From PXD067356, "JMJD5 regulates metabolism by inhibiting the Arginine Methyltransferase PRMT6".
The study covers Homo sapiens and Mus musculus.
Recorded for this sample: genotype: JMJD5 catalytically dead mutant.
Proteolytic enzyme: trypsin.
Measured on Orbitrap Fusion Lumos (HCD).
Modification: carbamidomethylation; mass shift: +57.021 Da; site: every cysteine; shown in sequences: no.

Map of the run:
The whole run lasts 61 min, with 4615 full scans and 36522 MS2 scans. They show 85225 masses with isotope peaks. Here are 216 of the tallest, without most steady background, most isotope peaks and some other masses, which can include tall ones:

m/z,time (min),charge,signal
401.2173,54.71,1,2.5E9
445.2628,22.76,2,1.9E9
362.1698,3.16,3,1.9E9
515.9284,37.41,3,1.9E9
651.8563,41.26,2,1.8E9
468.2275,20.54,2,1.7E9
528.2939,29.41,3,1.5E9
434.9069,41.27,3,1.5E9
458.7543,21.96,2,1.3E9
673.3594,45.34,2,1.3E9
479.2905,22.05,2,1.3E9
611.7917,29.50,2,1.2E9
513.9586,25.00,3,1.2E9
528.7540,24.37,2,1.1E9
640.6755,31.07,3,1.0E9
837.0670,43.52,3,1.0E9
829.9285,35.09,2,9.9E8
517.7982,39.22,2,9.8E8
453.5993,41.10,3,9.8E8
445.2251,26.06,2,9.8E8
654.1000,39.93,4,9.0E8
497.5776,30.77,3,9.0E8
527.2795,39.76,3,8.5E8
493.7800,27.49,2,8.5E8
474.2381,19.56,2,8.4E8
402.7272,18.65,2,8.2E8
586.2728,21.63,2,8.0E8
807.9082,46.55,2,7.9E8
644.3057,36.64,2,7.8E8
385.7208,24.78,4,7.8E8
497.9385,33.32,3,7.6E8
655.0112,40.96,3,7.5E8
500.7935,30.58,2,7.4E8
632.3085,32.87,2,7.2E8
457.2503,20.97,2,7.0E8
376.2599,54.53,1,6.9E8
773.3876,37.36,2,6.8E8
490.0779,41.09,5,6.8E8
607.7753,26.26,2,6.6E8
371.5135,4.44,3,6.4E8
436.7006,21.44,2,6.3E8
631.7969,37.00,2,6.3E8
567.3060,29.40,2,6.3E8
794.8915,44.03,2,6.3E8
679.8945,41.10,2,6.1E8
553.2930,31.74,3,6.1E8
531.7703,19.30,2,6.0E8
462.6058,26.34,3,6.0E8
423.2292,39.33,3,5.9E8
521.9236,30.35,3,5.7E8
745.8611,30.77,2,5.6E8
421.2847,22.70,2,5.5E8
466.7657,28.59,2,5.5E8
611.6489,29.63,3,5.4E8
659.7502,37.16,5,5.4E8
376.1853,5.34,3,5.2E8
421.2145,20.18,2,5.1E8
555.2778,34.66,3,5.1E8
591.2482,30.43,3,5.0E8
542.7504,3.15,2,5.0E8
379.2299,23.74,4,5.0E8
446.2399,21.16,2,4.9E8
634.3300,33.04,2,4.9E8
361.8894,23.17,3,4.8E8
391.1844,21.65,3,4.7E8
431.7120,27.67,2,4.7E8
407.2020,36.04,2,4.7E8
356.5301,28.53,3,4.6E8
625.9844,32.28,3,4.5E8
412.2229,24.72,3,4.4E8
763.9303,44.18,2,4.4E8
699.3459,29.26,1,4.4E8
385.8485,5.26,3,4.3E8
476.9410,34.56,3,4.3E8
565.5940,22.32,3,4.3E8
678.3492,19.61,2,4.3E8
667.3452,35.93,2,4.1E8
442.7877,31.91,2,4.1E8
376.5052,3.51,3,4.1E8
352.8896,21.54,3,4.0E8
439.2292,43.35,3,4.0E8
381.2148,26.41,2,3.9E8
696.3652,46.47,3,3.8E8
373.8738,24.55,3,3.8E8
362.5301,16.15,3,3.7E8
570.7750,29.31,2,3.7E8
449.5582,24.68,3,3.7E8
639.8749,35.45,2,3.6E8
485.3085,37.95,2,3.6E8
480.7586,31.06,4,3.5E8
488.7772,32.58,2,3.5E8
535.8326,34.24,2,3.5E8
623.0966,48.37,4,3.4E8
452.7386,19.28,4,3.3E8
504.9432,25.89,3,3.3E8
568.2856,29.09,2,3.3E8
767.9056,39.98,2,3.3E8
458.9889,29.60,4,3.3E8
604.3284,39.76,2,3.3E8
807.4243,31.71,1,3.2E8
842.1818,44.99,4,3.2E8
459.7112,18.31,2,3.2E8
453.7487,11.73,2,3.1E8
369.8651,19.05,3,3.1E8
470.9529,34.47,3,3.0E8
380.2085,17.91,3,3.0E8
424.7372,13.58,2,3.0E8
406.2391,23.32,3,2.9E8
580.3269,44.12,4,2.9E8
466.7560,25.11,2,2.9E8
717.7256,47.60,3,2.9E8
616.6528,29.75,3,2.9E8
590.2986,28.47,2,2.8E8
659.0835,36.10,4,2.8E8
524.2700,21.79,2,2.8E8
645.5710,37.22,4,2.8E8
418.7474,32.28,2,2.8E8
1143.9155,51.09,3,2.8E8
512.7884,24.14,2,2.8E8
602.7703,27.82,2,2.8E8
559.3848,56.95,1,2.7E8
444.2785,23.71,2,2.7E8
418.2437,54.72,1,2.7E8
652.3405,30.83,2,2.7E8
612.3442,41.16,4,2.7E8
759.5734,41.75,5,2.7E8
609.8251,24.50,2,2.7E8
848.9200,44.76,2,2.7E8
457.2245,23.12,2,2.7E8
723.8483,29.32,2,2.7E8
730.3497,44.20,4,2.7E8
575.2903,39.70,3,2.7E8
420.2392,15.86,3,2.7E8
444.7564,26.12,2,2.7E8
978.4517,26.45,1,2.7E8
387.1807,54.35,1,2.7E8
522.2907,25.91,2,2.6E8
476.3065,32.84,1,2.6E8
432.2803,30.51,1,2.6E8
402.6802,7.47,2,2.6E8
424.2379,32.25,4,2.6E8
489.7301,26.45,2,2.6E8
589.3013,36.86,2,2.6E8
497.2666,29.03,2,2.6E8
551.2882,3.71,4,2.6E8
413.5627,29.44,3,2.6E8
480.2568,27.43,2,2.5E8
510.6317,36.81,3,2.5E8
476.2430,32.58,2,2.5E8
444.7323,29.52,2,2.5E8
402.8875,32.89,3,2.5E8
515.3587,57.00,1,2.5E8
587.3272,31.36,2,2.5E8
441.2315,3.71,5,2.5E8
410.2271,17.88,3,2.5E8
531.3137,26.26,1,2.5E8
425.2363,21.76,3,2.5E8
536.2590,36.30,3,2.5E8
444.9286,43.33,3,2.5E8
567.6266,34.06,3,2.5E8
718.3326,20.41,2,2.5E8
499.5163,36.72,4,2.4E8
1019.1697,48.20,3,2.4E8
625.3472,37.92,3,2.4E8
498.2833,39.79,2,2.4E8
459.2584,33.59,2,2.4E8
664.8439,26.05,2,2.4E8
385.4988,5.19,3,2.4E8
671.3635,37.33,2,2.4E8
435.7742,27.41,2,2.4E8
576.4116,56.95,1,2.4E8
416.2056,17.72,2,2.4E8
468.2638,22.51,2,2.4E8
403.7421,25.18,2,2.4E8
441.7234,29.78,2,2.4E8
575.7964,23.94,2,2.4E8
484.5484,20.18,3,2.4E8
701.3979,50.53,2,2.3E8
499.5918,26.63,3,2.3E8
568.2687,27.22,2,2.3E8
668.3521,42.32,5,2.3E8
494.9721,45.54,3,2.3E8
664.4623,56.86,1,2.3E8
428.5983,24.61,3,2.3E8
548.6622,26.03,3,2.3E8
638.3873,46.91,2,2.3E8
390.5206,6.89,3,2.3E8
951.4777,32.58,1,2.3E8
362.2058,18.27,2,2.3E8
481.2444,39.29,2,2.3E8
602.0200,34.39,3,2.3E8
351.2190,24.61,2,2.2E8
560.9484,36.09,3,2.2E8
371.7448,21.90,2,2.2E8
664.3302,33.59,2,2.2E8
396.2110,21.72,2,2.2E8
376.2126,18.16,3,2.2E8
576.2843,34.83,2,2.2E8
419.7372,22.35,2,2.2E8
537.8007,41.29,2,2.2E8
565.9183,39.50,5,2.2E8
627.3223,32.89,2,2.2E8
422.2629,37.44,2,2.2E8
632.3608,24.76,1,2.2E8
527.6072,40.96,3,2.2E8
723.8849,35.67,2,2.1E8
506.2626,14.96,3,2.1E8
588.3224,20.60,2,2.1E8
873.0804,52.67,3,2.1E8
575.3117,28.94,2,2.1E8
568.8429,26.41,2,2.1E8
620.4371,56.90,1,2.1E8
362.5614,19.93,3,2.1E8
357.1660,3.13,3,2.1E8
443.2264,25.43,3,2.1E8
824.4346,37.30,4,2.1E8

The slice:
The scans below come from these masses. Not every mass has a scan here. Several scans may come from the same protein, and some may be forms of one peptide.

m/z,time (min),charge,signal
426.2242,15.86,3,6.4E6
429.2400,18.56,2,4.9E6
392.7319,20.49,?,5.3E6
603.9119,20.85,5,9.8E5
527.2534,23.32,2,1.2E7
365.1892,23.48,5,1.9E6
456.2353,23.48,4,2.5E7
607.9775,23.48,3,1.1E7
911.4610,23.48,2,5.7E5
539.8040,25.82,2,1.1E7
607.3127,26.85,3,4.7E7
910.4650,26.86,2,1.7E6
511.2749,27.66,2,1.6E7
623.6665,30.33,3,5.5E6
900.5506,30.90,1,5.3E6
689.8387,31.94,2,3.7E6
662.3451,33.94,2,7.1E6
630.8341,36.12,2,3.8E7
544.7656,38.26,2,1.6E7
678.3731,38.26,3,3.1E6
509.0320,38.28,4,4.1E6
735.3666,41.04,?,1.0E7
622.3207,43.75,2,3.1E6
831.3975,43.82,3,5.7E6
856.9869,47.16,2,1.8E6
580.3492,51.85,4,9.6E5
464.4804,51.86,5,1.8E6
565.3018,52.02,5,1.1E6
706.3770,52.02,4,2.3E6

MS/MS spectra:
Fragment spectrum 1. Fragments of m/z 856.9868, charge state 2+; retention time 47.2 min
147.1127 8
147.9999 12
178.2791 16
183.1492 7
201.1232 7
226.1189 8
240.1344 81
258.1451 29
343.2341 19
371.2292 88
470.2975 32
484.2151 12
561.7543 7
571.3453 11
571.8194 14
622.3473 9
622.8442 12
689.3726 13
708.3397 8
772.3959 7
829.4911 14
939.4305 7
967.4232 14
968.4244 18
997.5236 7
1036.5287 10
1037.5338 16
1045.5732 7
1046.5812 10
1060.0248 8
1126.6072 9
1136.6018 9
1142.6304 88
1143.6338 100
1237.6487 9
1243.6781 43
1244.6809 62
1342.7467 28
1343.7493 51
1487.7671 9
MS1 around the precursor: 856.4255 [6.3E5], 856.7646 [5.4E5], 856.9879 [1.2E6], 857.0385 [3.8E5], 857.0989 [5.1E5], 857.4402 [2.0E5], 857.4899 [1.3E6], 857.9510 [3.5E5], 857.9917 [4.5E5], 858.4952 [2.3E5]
Peptide candidates:
#1 (+43.01)-TLIVTPGSLVNNWKK	fairly high
Peak assignments:
147.1127,y1
201.1232,internal VT
240.1344,b2-H2O
258.1451,b2
343.2341,a3
371.2292,b3
470.2975,b4
571.3453,b5
571.8194,y10^2
622.3473,y11^2
622.8442,y11^2 13C
689.3726,y5
1045.5732,y9
1142.6304,y10
1143.6338,y10 13C
1243.6781,y11
1244.6809,y11 13C
1342.7467,y12

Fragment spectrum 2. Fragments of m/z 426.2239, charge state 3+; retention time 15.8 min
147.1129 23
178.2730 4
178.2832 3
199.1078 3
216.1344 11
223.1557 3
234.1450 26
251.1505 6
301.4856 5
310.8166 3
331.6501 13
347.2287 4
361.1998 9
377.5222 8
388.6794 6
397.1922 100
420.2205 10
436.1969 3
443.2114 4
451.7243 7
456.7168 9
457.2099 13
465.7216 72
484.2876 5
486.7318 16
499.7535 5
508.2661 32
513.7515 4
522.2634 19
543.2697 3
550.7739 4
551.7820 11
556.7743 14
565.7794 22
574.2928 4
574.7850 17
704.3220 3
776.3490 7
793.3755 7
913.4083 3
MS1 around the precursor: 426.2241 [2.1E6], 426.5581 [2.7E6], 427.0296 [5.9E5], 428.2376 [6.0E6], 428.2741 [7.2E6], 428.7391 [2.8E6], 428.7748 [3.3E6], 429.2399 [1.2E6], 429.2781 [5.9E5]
Peptide candidates:
#1 RFMRSDHLSK	fairly high
Peak assignments:
147.1129,y1
216.1344,y2-H2O
223.1557,internal HL-CO
234.1450,y2
251.1505,internal HL
347.2287,y3
388.6794,b6-NH3^2
397.1922,b6^2
420.2205,precursor-H2O^3
456.7168,b7-H2O^2
457.2099,b7-NH3^2
465.7216,b7^2
484.2876,y4
513.7515,b8-NH3^2
522.2634,b8^2
551.7820,y9-H2O^2
556.7743,b9-H2O^2
565.7794,b9^2
574.2928,b4-NH3
776.3490,b6-NH3
793.3755,b6
913.4083,b7-NH3

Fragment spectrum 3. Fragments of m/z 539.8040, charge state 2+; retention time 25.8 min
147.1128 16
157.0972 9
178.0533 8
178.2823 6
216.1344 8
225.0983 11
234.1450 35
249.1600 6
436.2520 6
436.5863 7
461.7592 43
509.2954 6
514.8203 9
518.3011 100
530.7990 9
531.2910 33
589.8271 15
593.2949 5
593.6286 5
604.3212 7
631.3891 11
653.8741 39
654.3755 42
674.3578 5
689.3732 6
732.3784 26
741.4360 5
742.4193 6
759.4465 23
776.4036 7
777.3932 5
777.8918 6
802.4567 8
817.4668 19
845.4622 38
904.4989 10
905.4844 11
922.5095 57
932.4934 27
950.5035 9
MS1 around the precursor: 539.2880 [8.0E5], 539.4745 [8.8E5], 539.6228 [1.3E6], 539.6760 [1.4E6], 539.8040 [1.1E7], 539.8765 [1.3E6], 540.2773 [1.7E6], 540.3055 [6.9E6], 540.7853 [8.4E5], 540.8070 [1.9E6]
Peptide candidates:
#1 (+43.01)-IYQRQISK	fairly high
Peak assignments:
147.1128,y1
157.0972,b1
216.1344,y2-H2O
234.1450,y2
461.7592,y7^2
530.7990,precursor-H2O^2
531.2910,precursor-NH3^2
604.3212,b4
631.3891,y5
732.3784,b5
741.4360,y6-H2O
742.4193,y6-NH3
759.4465,y6
817.4668,a6
845.4622,b6
904.4989,y7-H2O
905.4844,y7-NH3
922.5095,y7
932.4934,b7

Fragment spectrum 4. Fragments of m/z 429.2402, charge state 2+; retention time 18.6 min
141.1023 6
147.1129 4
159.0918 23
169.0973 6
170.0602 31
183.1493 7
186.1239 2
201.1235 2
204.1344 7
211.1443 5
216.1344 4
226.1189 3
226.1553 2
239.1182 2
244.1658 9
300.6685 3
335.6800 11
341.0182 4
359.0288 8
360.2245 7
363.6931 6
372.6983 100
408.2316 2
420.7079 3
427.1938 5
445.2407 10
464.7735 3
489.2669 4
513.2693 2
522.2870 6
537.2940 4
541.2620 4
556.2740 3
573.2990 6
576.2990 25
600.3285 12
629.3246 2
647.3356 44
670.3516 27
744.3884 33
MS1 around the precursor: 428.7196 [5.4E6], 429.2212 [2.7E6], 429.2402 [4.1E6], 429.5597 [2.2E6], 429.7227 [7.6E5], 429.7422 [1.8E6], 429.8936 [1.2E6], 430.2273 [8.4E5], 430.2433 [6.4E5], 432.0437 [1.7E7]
Peptide candidates:
#1 LPASEGVGK	high
Peak assignments:
141.1023,internal PA-CO
147.1129,y1
169.0973,internal PA
183.1493,a2
186.1239,y2-H2O
204.1344,y2
211.1443,b2
360.2245,y4
363.6931,y8-H2O^2
372.6983,y8^2
489.2669,y5
541.2620,internal PASEGV
576.2990,y6
629.3246,y7-H2O
647.3356,y7
744.3884,y8

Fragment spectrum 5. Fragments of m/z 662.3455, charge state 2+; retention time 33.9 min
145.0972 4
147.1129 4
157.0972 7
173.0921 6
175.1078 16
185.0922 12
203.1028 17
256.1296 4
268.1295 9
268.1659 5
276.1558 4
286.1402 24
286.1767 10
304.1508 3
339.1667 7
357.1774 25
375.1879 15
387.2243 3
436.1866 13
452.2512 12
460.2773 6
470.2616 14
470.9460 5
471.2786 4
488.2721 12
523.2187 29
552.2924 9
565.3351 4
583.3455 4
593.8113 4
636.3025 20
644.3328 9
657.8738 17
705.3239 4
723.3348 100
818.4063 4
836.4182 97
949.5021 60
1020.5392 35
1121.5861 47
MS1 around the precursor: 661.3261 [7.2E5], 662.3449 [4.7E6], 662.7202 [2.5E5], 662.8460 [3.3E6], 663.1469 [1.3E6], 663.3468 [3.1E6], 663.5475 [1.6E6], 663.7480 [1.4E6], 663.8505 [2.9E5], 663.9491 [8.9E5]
Peptide candidates:
#1 TTTALISLSCEK	high
Peak assignments:
145.0972,internal TA-CO
147.1129,y1
173.0921,internal TA
175.1078,a2
185.0922,b2-H2O
203.1028,b2
268.1659,internal TAL-H2O
276.1558,y2
286.1402,b3-H2O
286.1767,internal TAL
304.1508,b3
357.1774,b4-H2O
375.1879,b4
387.2243,internal TTAL
436.1866,y3
460.2773,a5
470.2616,b5-H2O
488.2721,b5
523.2187,y4
552.2924,y10-H2O^2
583.3455,b6-H2O
636.3025,y5
705.3239,y6-H2O
723.3348,y6
818.4063,y7-H2O
836.4182,y7
949.5021,y8
1020.5392,y9
1121.5861,y10

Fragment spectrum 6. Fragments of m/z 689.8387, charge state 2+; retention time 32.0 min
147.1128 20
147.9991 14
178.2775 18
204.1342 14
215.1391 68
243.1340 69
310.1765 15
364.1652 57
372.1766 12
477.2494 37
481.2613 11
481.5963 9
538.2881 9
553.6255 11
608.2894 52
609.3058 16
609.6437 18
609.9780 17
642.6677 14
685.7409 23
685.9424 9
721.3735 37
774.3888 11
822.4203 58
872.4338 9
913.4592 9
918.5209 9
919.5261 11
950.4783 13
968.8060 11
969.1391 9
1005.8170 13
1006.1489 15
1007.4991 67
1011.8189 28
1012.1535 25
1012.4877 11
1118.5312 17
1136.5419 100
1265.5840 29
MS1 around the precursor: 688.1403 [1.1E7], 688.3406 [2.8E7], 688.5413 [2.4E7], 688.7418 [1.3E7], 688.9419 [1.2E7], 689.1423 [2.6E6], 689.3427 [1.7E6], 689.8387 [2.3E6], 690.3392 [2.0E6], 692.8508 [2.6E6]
Peptide candidates:
#1 IEEGQTLMICGK	high
Peak assignments:
147.1128,y1
204.1342,y2
215.1391,a2
243.1340,b2
364.1652,y3
372.1766,b3
477.2494,y4
608.2894,y5
721.3735,y6
822.4203,y7
950.4783,y8
1007.4991,y9
1118.5312,y10-H2O
1136.5419,y10
1265.5840,y11

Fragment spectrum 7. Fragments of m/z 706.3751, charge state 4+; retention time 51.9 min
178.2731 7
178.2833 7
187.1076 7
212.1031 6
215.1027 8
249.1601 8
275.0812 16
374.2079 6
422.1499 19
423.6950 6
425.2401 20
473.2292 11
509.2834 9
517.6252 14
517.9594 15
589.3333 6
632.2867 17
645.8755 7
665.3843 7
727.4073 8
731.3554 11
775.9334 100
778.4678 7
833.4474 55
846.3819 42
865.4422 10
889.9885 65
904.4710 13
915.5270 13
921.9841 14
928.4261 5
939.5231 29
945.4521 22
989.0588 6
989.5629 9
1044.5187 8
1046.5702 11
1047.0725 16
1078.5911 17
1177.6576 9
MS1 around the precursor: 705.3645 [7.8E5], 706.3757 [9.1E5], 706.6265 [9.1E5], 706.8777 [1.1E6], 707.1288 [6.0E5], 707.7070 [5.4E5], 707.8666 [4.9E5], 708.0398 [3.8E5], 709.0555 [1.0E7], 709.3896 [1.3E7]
Peptide candidates:
#1 NCFPLVDVVIDPYLVYHLRPHQK	high
Peak assignments:
187.1076,internal VD-CO
215.1027,internal VD
275.0812,b2
374.2079,internal PYL
422.1499,b3
425.2401,internal PLVD
509.2834,y4
517.6252,y12^3
517.9594,y12^3 13C
589.3333,y9^2
632.2867,b5
645.8755,y10^2
665.3843,y5
727.4073,y11^2
731.3554,b6
775.9334,y12^2
778.4678,y6
833.4474,y13^2
846.3819,b7
889.9885,y14^2
915.5270,y7
928.4261,b8-NH3
939.5231,y15^2
945.4521,b8
989.0588,y16^2
989.5629,y16^2 13C
1044.5187,b9
1046.5702,y17^2
1047.0725,y17^2 13C
1078.5911,y8
1177.6576,y9

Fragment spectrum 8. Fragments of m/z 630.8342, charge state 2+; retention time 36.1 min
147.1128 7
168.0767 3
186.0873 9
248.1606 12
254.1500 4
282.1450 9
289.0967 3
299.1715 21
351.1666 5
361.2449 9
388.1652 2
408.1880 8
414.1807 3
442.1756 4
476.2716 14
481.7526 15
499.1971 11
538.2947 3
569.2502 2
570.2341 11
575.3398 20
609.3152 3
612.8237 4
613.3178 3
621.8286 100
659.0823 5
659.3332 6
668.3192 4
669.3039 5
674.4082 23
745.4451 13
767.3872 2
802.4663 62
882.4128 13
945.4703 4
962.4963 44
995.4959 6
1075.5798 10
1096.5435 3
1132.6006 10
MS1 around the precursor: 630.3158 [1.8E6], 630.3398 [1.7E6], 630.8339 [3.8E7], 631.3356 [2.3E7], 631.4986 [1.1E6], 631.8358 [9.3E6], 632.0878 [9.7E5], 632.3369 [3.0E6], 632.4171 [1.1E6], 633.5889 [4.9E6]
Peptide candidates:
#1 QGLCGAVVDLTK	high
Peak assignments:
147.1128,y1
168.0767,b2-H2O
186.0873,b2
248.1606,y2
282.1450,b3-NH3
289.0967,internal CGA
299.1715,b3
361.2449,y3
388.1652,internal GLCG
442.1756,b4-NH3
476.2716,y4
481.7526,y9^2
499.1971,b5-NH3
538.2947,y10^2
569.2502,b6-H2O
570.2341,b6-NH3
575.3398,y5
621.8286,precursor-H2O^2
668.3192,b7-H2O
669.3039,b7-NH3
674.4082,y6
745.4451,y7
767.3872,b8-H2O
802.4663,y8
882.4128,b9-H2O
945.4703,y9-NH3
962.4963,y9
995.4959,b10-H2O
1075.5798,y10
1096.5435,b11-H2O
1132.6006,y11

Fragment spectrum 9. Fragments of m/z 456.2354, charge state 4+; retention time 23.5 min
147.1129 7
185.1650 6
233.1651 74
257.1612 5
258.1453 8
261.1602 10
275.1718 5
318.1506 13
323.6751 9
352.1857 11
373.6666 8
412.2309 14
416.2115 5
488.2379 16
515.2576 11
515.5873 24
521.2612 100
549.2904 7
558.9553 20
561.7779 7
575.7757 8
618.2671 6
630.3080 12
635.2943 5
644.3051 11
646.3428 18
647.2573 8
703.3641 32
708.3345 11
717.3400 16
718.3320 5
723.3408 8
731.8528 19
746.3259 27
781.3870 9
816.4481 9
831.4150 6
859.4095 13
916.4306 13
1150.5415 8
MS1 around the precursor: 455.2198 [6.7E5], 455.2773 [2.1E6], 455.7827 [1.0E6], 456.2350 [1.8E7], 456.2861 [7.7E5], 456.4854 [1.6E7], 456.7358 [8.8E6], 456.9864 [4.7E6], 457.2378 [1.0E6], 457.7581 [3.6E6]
Peptide candidates:
#1 FIVSRDCQLGPHHQK	high
Peak assignments:
147.1129,y1
233.1651,a2
257.1612,y2-H2O
258.1453,y2-NH3
261.1602,b2
275.1718,y2
323.6751,y5^2
352.1857,y6^2
412.2309,y3
488.2379,y12^3
521.2612,y13^3
549.2904,y4
558.9553,y14^3
646.3428,y5
703.3641,y6
723.3408,y12-NH3^2
731.8528,y12^2
781.3870,y13^2
816.4481,y7

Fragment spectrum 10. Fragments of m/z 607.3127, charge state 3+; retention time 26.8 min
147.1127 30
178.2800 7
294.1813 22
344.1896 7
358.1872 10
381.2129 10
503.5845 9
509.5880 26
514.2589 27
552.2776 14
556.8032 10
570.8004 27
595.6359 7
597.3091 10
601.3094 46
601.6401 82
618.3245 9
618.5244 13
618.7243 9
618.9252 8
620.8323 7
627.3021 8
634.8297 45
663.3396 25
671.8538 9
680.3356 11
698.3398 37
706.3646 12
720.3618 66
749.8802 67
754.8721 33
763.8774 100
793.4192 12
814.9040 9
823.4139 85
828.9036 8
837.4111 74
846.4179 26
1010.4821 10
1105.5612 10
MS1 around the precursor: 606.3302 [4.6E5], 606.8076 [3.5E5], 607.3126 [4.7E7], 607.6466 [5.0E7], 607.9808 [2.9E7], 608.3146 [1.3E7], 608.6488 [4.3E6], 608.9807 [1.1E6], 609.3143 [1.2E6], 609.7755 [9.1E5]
Peptide candidates:
#1 (+42.01)-MRRSAAPSQLQGNSFK	high
Peak assignments:
147.1127,y1
294.1813,y2
358.1872,b6^2
381.2129,y3
514.2589,b9^2
552.2776,y5
570.8004,b10^2
601.3094,precursor-H2O^3
601.6401,precursor-NH3^3
627.3021,b5-NH3
634.8297,b11^2
663.3396,b12^2
680.3356,y6
698.3398,b6-NH3
720.3618,b13^2
754.8721,b14-H2O^2
763.8774,b14^2
793.4192,y7
828.9036,b15-NH3^2
837.4111,b15^2
1010.4821,b9-NH3
1105.5612,y10

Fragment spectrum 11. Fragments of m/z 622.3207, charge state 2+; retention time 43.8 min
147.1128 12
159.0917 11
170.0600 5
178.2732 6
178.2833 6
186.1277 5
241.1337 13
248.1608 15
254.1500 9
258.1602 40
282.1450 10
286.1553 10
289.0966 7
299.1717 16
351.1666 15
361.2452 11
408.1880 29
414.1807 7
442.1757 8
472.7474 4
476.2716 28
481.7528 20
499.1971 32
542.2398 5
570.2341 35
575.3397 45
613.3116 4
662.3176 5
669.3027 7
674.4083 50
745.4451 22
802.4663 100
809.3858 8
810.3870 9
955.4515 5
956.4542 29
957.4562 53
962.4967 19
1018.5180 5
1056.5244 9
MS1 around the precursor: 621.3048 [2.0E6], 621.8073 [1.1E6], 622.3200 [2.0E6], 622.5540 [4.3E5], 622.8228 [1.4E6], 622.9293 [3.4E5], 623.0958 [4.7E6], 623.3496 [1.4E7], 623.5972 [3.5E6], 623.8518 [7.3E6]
Against scan 8, the neutral mass is about 17.03 Da lighter. The peaks in common include scan 8's y3, y4, y5, y6, y7, y8, y9 and y9^2. Shifted by that mass: scan 8's b3 to 282.1450.
Peptide candidates:
#1 (-17.03)-QGLCGAVVDLTK	high
Peak assignments:
147.1128,y1
248.1608,y2
254.1500,a3
282.1450,b3
289.0966,internal CGA
361.2452,y3
414.1807,a4
442.1757,b4
472.7474,y9-H2O^2
476.2716,y4
481.7528,y9^2
499.1971,b5
542.2398,a6
570.2341,b6
575.3397,y5
613.3116,precursor-H2O^2
669.3027,b7
674.4083,y6
745.4451,y7
802.4663,y8
962.4967,y9

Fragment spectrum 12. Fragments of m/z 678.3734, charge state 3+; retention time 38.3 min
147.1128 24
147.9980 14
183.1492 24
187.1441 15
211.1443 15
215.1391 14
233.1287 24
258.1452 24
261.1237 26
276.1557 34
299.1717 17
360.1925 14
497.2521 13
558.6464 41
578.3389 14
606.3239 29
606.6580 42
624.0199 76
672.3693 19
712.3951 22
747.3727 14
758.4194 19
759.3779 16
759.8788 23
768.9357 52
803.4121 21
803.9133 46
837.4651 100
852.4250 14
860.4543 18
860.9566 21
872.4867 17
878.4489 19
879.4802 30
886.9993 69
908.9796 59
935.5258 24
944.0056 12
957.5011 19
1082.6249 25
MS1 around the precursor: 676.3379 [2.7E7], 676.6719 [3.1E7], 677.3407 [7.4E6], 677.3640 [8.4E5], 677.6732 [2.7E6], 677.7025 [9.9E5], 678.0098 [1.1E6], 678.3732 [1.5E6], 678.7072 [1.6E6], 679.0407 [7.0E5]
Peptide candidates:
#1 YPVHIYRLLTTGTIEEK	high
Peak assignments:
147.1128,y1
187.1441,internal LT-CO
215.1391,internal LT
233.1287,a2
258.1452,y2-H2O
261.1237,b2
276.1557,y2
360.1925,b3
497.2521,b4
558.6464,y14^3
578.3389,b9^2
624.0199,y16^3
672.3693,precursor-H2O^3
712.3951,y12^2
758.4194,b13^2
768.9357,y13^2
837.4651,y14^2
878.4489,y8
879.4802,b15^2
886.9993,y15^2
935.5258,y16^2
944.0056,b16^2

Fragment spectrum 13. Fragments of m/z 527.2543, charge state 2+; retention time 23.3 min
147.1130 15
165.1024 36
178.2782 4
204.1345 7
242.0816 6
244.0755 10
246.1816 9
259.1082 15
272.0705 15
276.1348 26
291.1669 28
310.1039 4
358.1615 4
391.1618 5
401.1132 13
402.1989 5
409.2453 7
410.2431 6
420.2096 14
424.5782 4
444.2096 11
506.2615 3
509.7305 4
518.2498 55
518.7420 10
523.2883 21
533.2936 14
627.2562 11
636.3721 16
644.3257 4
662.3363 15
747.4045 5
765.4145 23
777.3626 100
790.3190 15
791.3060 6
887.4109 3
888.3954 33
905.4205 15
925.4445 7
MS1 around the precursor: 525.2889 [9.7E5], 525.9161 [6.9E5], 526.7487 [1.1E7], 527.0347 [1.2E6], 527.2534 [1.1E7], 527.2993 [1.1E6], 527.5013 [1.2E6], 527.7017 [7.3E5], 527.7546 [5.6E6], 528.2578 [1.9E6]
Peptide candidates:
#1 QCEINYVK	high
Peak assignments:
147.1130,y1
246.1816,y2
272.0705,b2-NH3
401.1132,b3-NH3
409.2453,y3
506.2615,y4-NH3
518.2498,precursor-H2O^2
518.7420,precursor-NH3^2
523.2883,y4
627.2562,b5-H2O
636.3721,y5
747.4045,y6-H2O
765.4145,y6
790.3190,b6-H2O
791.3060,b6-NH3
925.4445,y7
Further peaks fit a co-eluting peptide: FQDELESGK, charge 2, m/z 526.75; its peaks: y2 204.1345, b2 276.1348, y3 291.1669, b3 391.1618, y4 420.2096, y5 533.2936, y6 662.3363, y7 777.3626, y8 905.4205

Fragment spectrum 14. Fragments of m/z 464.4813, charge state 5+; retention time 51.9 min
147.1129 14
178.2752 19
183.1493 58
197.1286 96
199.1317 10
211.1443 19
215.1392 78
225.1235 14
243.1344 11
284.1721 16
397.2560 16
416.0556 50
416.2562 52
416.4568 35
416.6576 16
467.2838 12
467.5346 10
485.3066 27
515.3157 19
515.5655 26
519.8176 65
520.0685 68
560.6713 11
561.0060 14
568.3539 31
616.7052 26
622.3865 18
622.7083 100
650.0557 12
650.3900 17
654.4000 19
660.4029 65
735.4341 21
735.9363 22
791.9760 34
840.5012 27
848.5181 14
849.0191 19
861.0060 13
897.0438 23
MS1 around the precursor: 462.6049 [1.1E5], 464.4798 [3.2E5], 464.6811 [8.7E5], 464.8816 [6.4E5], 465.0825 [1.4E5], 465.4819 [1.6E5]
Peptide candidates:
#1 ELPLYARPIFLRLLPELHK	high
Peak assignments:
147.1129,y1
183.1493,internal LP-CO
199.1317,y3^2
211.1443,internal LP
215.1392,a2
225.1235,b2-H2O
243.1344,b2
284.1721,y2
397.2560,y3
416.0556,y17^5
416.2562,y7-H2O^2
568.3539,y14^3
622.7083,y15^3
660.4029,y16^3
735.4341,b12^2
735.9363,b12^2 13C
791.9760,b13^2
848.5181,b14^2
849.0191,b14^2 13C
897.0438,b15^2

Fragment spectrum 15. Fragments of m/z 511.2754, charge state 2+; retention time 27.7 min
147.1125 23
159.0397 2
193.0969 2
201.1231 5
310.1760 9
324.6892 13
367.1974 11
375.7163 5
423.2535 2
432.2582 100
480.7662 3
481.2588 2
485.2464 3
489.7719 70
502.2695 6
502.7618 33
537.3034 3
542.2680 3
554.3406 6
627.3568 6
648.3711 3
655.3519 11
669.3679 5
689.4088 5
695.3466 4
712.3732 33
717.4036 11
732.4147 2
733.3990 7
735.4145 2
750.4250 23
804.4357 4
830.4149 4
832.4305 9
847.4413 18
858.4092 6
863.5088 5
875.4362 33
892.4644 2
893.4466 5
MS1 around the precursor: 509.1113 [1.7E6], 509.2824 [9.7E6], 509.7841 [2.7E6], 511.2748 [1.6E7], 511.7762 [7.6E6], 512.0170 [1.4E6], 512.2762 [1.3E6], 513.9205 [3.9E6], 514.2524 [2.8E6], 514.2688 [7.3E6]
Peptide candidates:
#1 (+43.01)-DIGRGIGYK	fairly high
Peak assignments:
147.1125,y1
159.0397,b1
310.1760,y2
367.1974,y3
375.7163,y7^2
432.2582,y8^2
485.2464,b4
502.2695,precursor-H2O^2
502.7618,precursor-NH3^2
537.3034,y5
542.2680,b5
627.3568,a6
655.3519,b6
695.3466,b7-NH3
712.3732,b7
733.3990,y7-NH3
750.4250,y7
847.4413,a8
858.4092,b8-NH3
863.5088,y8
875.4362,b8

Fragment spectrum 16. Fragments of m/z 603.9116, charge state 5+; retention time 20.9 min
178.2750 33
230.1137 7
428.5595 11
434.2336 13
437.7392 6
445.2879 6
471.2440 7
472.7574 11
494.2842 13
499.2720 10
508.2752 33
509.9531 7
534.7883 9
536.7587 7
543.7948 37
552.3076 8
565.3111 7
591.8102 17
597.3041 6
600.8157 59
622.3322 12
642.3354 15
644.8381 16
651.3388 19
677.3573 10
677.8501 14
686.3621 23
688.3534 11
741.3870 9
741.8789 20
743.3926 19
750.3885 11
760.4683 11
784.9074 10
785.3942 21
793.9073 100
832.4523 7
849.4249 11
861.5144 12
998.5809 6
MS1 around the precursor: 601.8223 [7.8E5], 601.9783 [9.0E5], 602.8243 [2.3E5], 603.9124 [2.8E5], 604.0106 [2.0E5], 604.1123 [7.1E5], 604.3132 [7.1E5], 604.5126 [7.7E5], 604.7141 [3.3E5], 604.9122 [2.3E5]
Peptide candidates:
#1 EVHRHTALAANTQSQQNMHTTTLARAK	high
Peak assignments:
230.1137,internal TQ
445.2879,y4
472.7574,b8^2
499.2720,b9-H2O^2
508.2752,b9^2
534.7883,b10-H2O^2
543.7948,b10^2
565.3111,y10^2
591.8102,b11-H2O^2
600.8157,b11^2
622.3322,y11^2
642.3354,b12-H2O^2
651.3388,b12^2
677.3573,y12-H2O^2
677.8501,y12-NH3^2
686.3621,y12^2
741.3870,y13-H2O^2
741.8789,y13-NH3^2
750.3885,y13^2
760.4683,y7
784.9074,y14-H2O^2
785.3942,y14-NH3^2
793.9073,y14^2
849.4249,y15-NH3^2
861.5144,y8
998.5809,y9

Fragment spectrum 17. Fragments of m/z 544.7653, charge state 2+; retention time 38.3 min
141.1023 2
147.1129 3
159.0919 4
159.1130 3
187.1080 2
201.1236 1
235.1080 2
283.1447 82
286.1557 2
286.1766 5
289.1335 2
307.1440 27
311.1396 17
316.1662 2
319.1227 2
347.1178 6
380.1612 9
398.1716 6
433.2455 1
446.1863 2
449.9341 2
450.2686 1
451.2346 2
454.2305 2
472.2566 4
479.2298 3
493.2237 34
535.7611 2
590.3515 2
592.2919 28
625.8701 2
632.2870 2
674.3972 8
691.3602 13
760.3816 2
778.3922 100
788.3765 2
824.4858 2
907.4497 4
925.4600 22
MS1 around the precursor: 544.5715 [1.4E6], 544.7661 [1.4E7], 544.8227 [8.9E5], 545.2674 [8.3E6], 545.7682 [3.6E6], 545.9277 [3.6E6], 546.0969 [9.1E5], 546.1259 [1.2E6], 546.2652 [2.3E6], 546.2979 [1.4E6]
Peptide candidates:
#1 YFSVVWCK	high
Peak assignments:
147.1129,y1
159.0919,immonium W
159.1130,internal SV-CO
187.1080,internal SV
235.1080,internal FS
283.1447,a2
286.1557,internal VW
286.1766,internal SVV
289.1335,y2-H2O
307.1440,y2
311.1396,b2
319.1227,internal WC-CO
347.1178,internal WC
380.1612,b3-H2O
398.1716,b3
433.2455,internal FSVV
446.1863,internal VWC
454.2305,y7-H2O^2
472.2566,internal SVVW
479.2298,b4-H2O
493.2237,y3
535.7611,precursor-H2O^2
592.2919,y4
691.3602,y5
760.3816,y6-H2O
778.3922,y6
907.4497,y7-H2O
925.4600,y7

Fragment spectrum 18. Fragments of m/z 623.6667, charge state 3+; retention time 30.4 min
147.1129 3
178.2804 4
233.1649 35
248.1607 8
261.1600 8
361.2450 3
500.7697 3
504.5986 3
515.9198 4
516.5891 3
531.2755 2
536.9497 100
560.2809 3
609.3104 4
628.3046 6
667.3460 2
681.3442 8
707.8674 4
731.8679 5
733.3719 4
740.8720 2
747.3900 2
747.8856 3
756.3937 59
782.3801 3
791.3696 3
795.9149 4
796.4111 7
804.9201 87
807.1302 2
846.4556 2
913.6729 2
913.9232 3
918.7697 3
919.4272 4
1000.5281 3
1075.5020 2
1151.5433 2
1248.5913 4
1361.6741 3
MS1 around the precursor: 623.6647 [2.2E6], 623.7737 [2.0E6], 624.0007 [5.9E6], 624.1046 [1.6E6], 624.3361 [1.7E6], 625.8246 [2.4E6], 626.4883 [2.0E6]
Peptide candidates:
#1 FIPPGRSNPGLNEEITK	high
Peak assignments:
147.1129,y1
233.1649,a2
248.1607,y2
261.1600,b2
361.2450,y3
500.7697,y9^2
504.5986,y14^3
536.9497,y15^3
609.3104,internal PPGRSN
707.8674,y13^2
733.3719,y6
747.3900,y14-H2O^2
747.8856,y14-NH3^2
756.3937,y14^2
795.9149,y15-H2O^2
796.4111,y15-NH3^2
804.9201,y15^2
846.4556,y7
1000.5281,y9

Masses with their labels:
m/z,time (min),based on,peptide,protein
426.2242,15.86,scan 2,RFMRSDHLSK,SP1 (or a close relative)
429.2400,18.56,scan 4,LPASEGVGK,WDR7
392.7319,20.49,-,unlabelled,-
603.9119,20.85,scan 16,EVHRHTALAANTQSQQNMHTTTLARAK,WDR7
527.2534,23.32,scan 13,QCEINYVK,FRG1
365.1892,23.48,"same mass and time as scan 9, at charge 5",FIVSRDCQLGPHHQK,RAD54B
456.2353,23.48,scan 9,FIVSRDCQLGPHHQK,RAD54B
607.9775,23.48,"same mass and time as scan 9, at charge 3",FIVSRDCQLGPHHQK,RAD54B
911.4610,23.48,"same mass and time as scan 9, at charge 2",FIVSRDCQLGPHHQK,RAD54B
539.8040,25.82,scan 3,(+43.01)-IYQRQISK,RAD54B
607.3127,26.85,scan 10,(+42.01)-MRRSAAPSQLQGNSFK,RAD54B
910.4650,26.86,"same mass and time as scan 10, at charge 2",(+42.01)-MRRSAAPSQLQGNSFK,RAD54B
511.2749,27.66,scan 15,(+43.01)-DIGRGIGYK,RAD54B
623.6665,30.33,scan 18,FIPPGRSNPGLNEEITK,RAD54B
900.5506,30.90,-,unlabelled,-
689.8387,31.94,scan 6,IEEGQTLMICGK,RAD54B
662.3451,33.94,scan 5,TTTALISLSCEK,RAD54B
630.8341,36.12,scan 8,QGLCGAVVDLTK,RAD54B
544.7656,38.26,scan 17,YFSVVWCK,RAD54B
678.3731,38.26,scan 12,YPVHIYRLLTTGTIEEK,RAD54B
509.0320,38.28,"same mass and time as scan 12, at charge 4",YPVHIYRLLTTGTIEEK,RAD54B
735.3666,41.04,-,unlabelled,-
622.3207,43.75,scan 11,(-17.03)-QGLCGAVVDLTK,RAD54B
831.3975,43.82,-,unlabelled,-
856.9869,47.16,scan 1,(+43.01)-TLIVTPGSLVNNWKK,RAD54B
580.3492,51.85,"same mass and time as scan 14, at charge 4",ELPLYARPIFLRLLPELHK,SLC27A4
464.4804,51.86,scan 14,ELPLYARPIFLRLLPELHK,SLC27A4
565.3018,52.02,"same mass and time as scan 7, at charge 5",NCFPLVDVVIDPYLVYHLRPHQK,RAD54B
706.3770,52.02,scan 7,NCFPLVDVVIDPYLVYHLRPHQK,RAD54B

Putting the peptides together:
- Scans 1, 3, 5, 6, 7, 8, 9, 10, 11, 12, 15, 17 and 18: 12 peptides of DNA repair and recombination protein RAD54B (RAD54B, Q9Y620). These scans cover residues 1-16, 20-36, 125-132, 163-171, 178-189, 279-301, 358-372, 443-454, 761-797 and 845-859 of its 910 residues.
- Scans 4 and 16: 2 peptides of WD repeat-containing protein 7 (WDR7, Q9Y4E6). These scans cover residues 869-877 and 1277-1303 of its 1490 residues.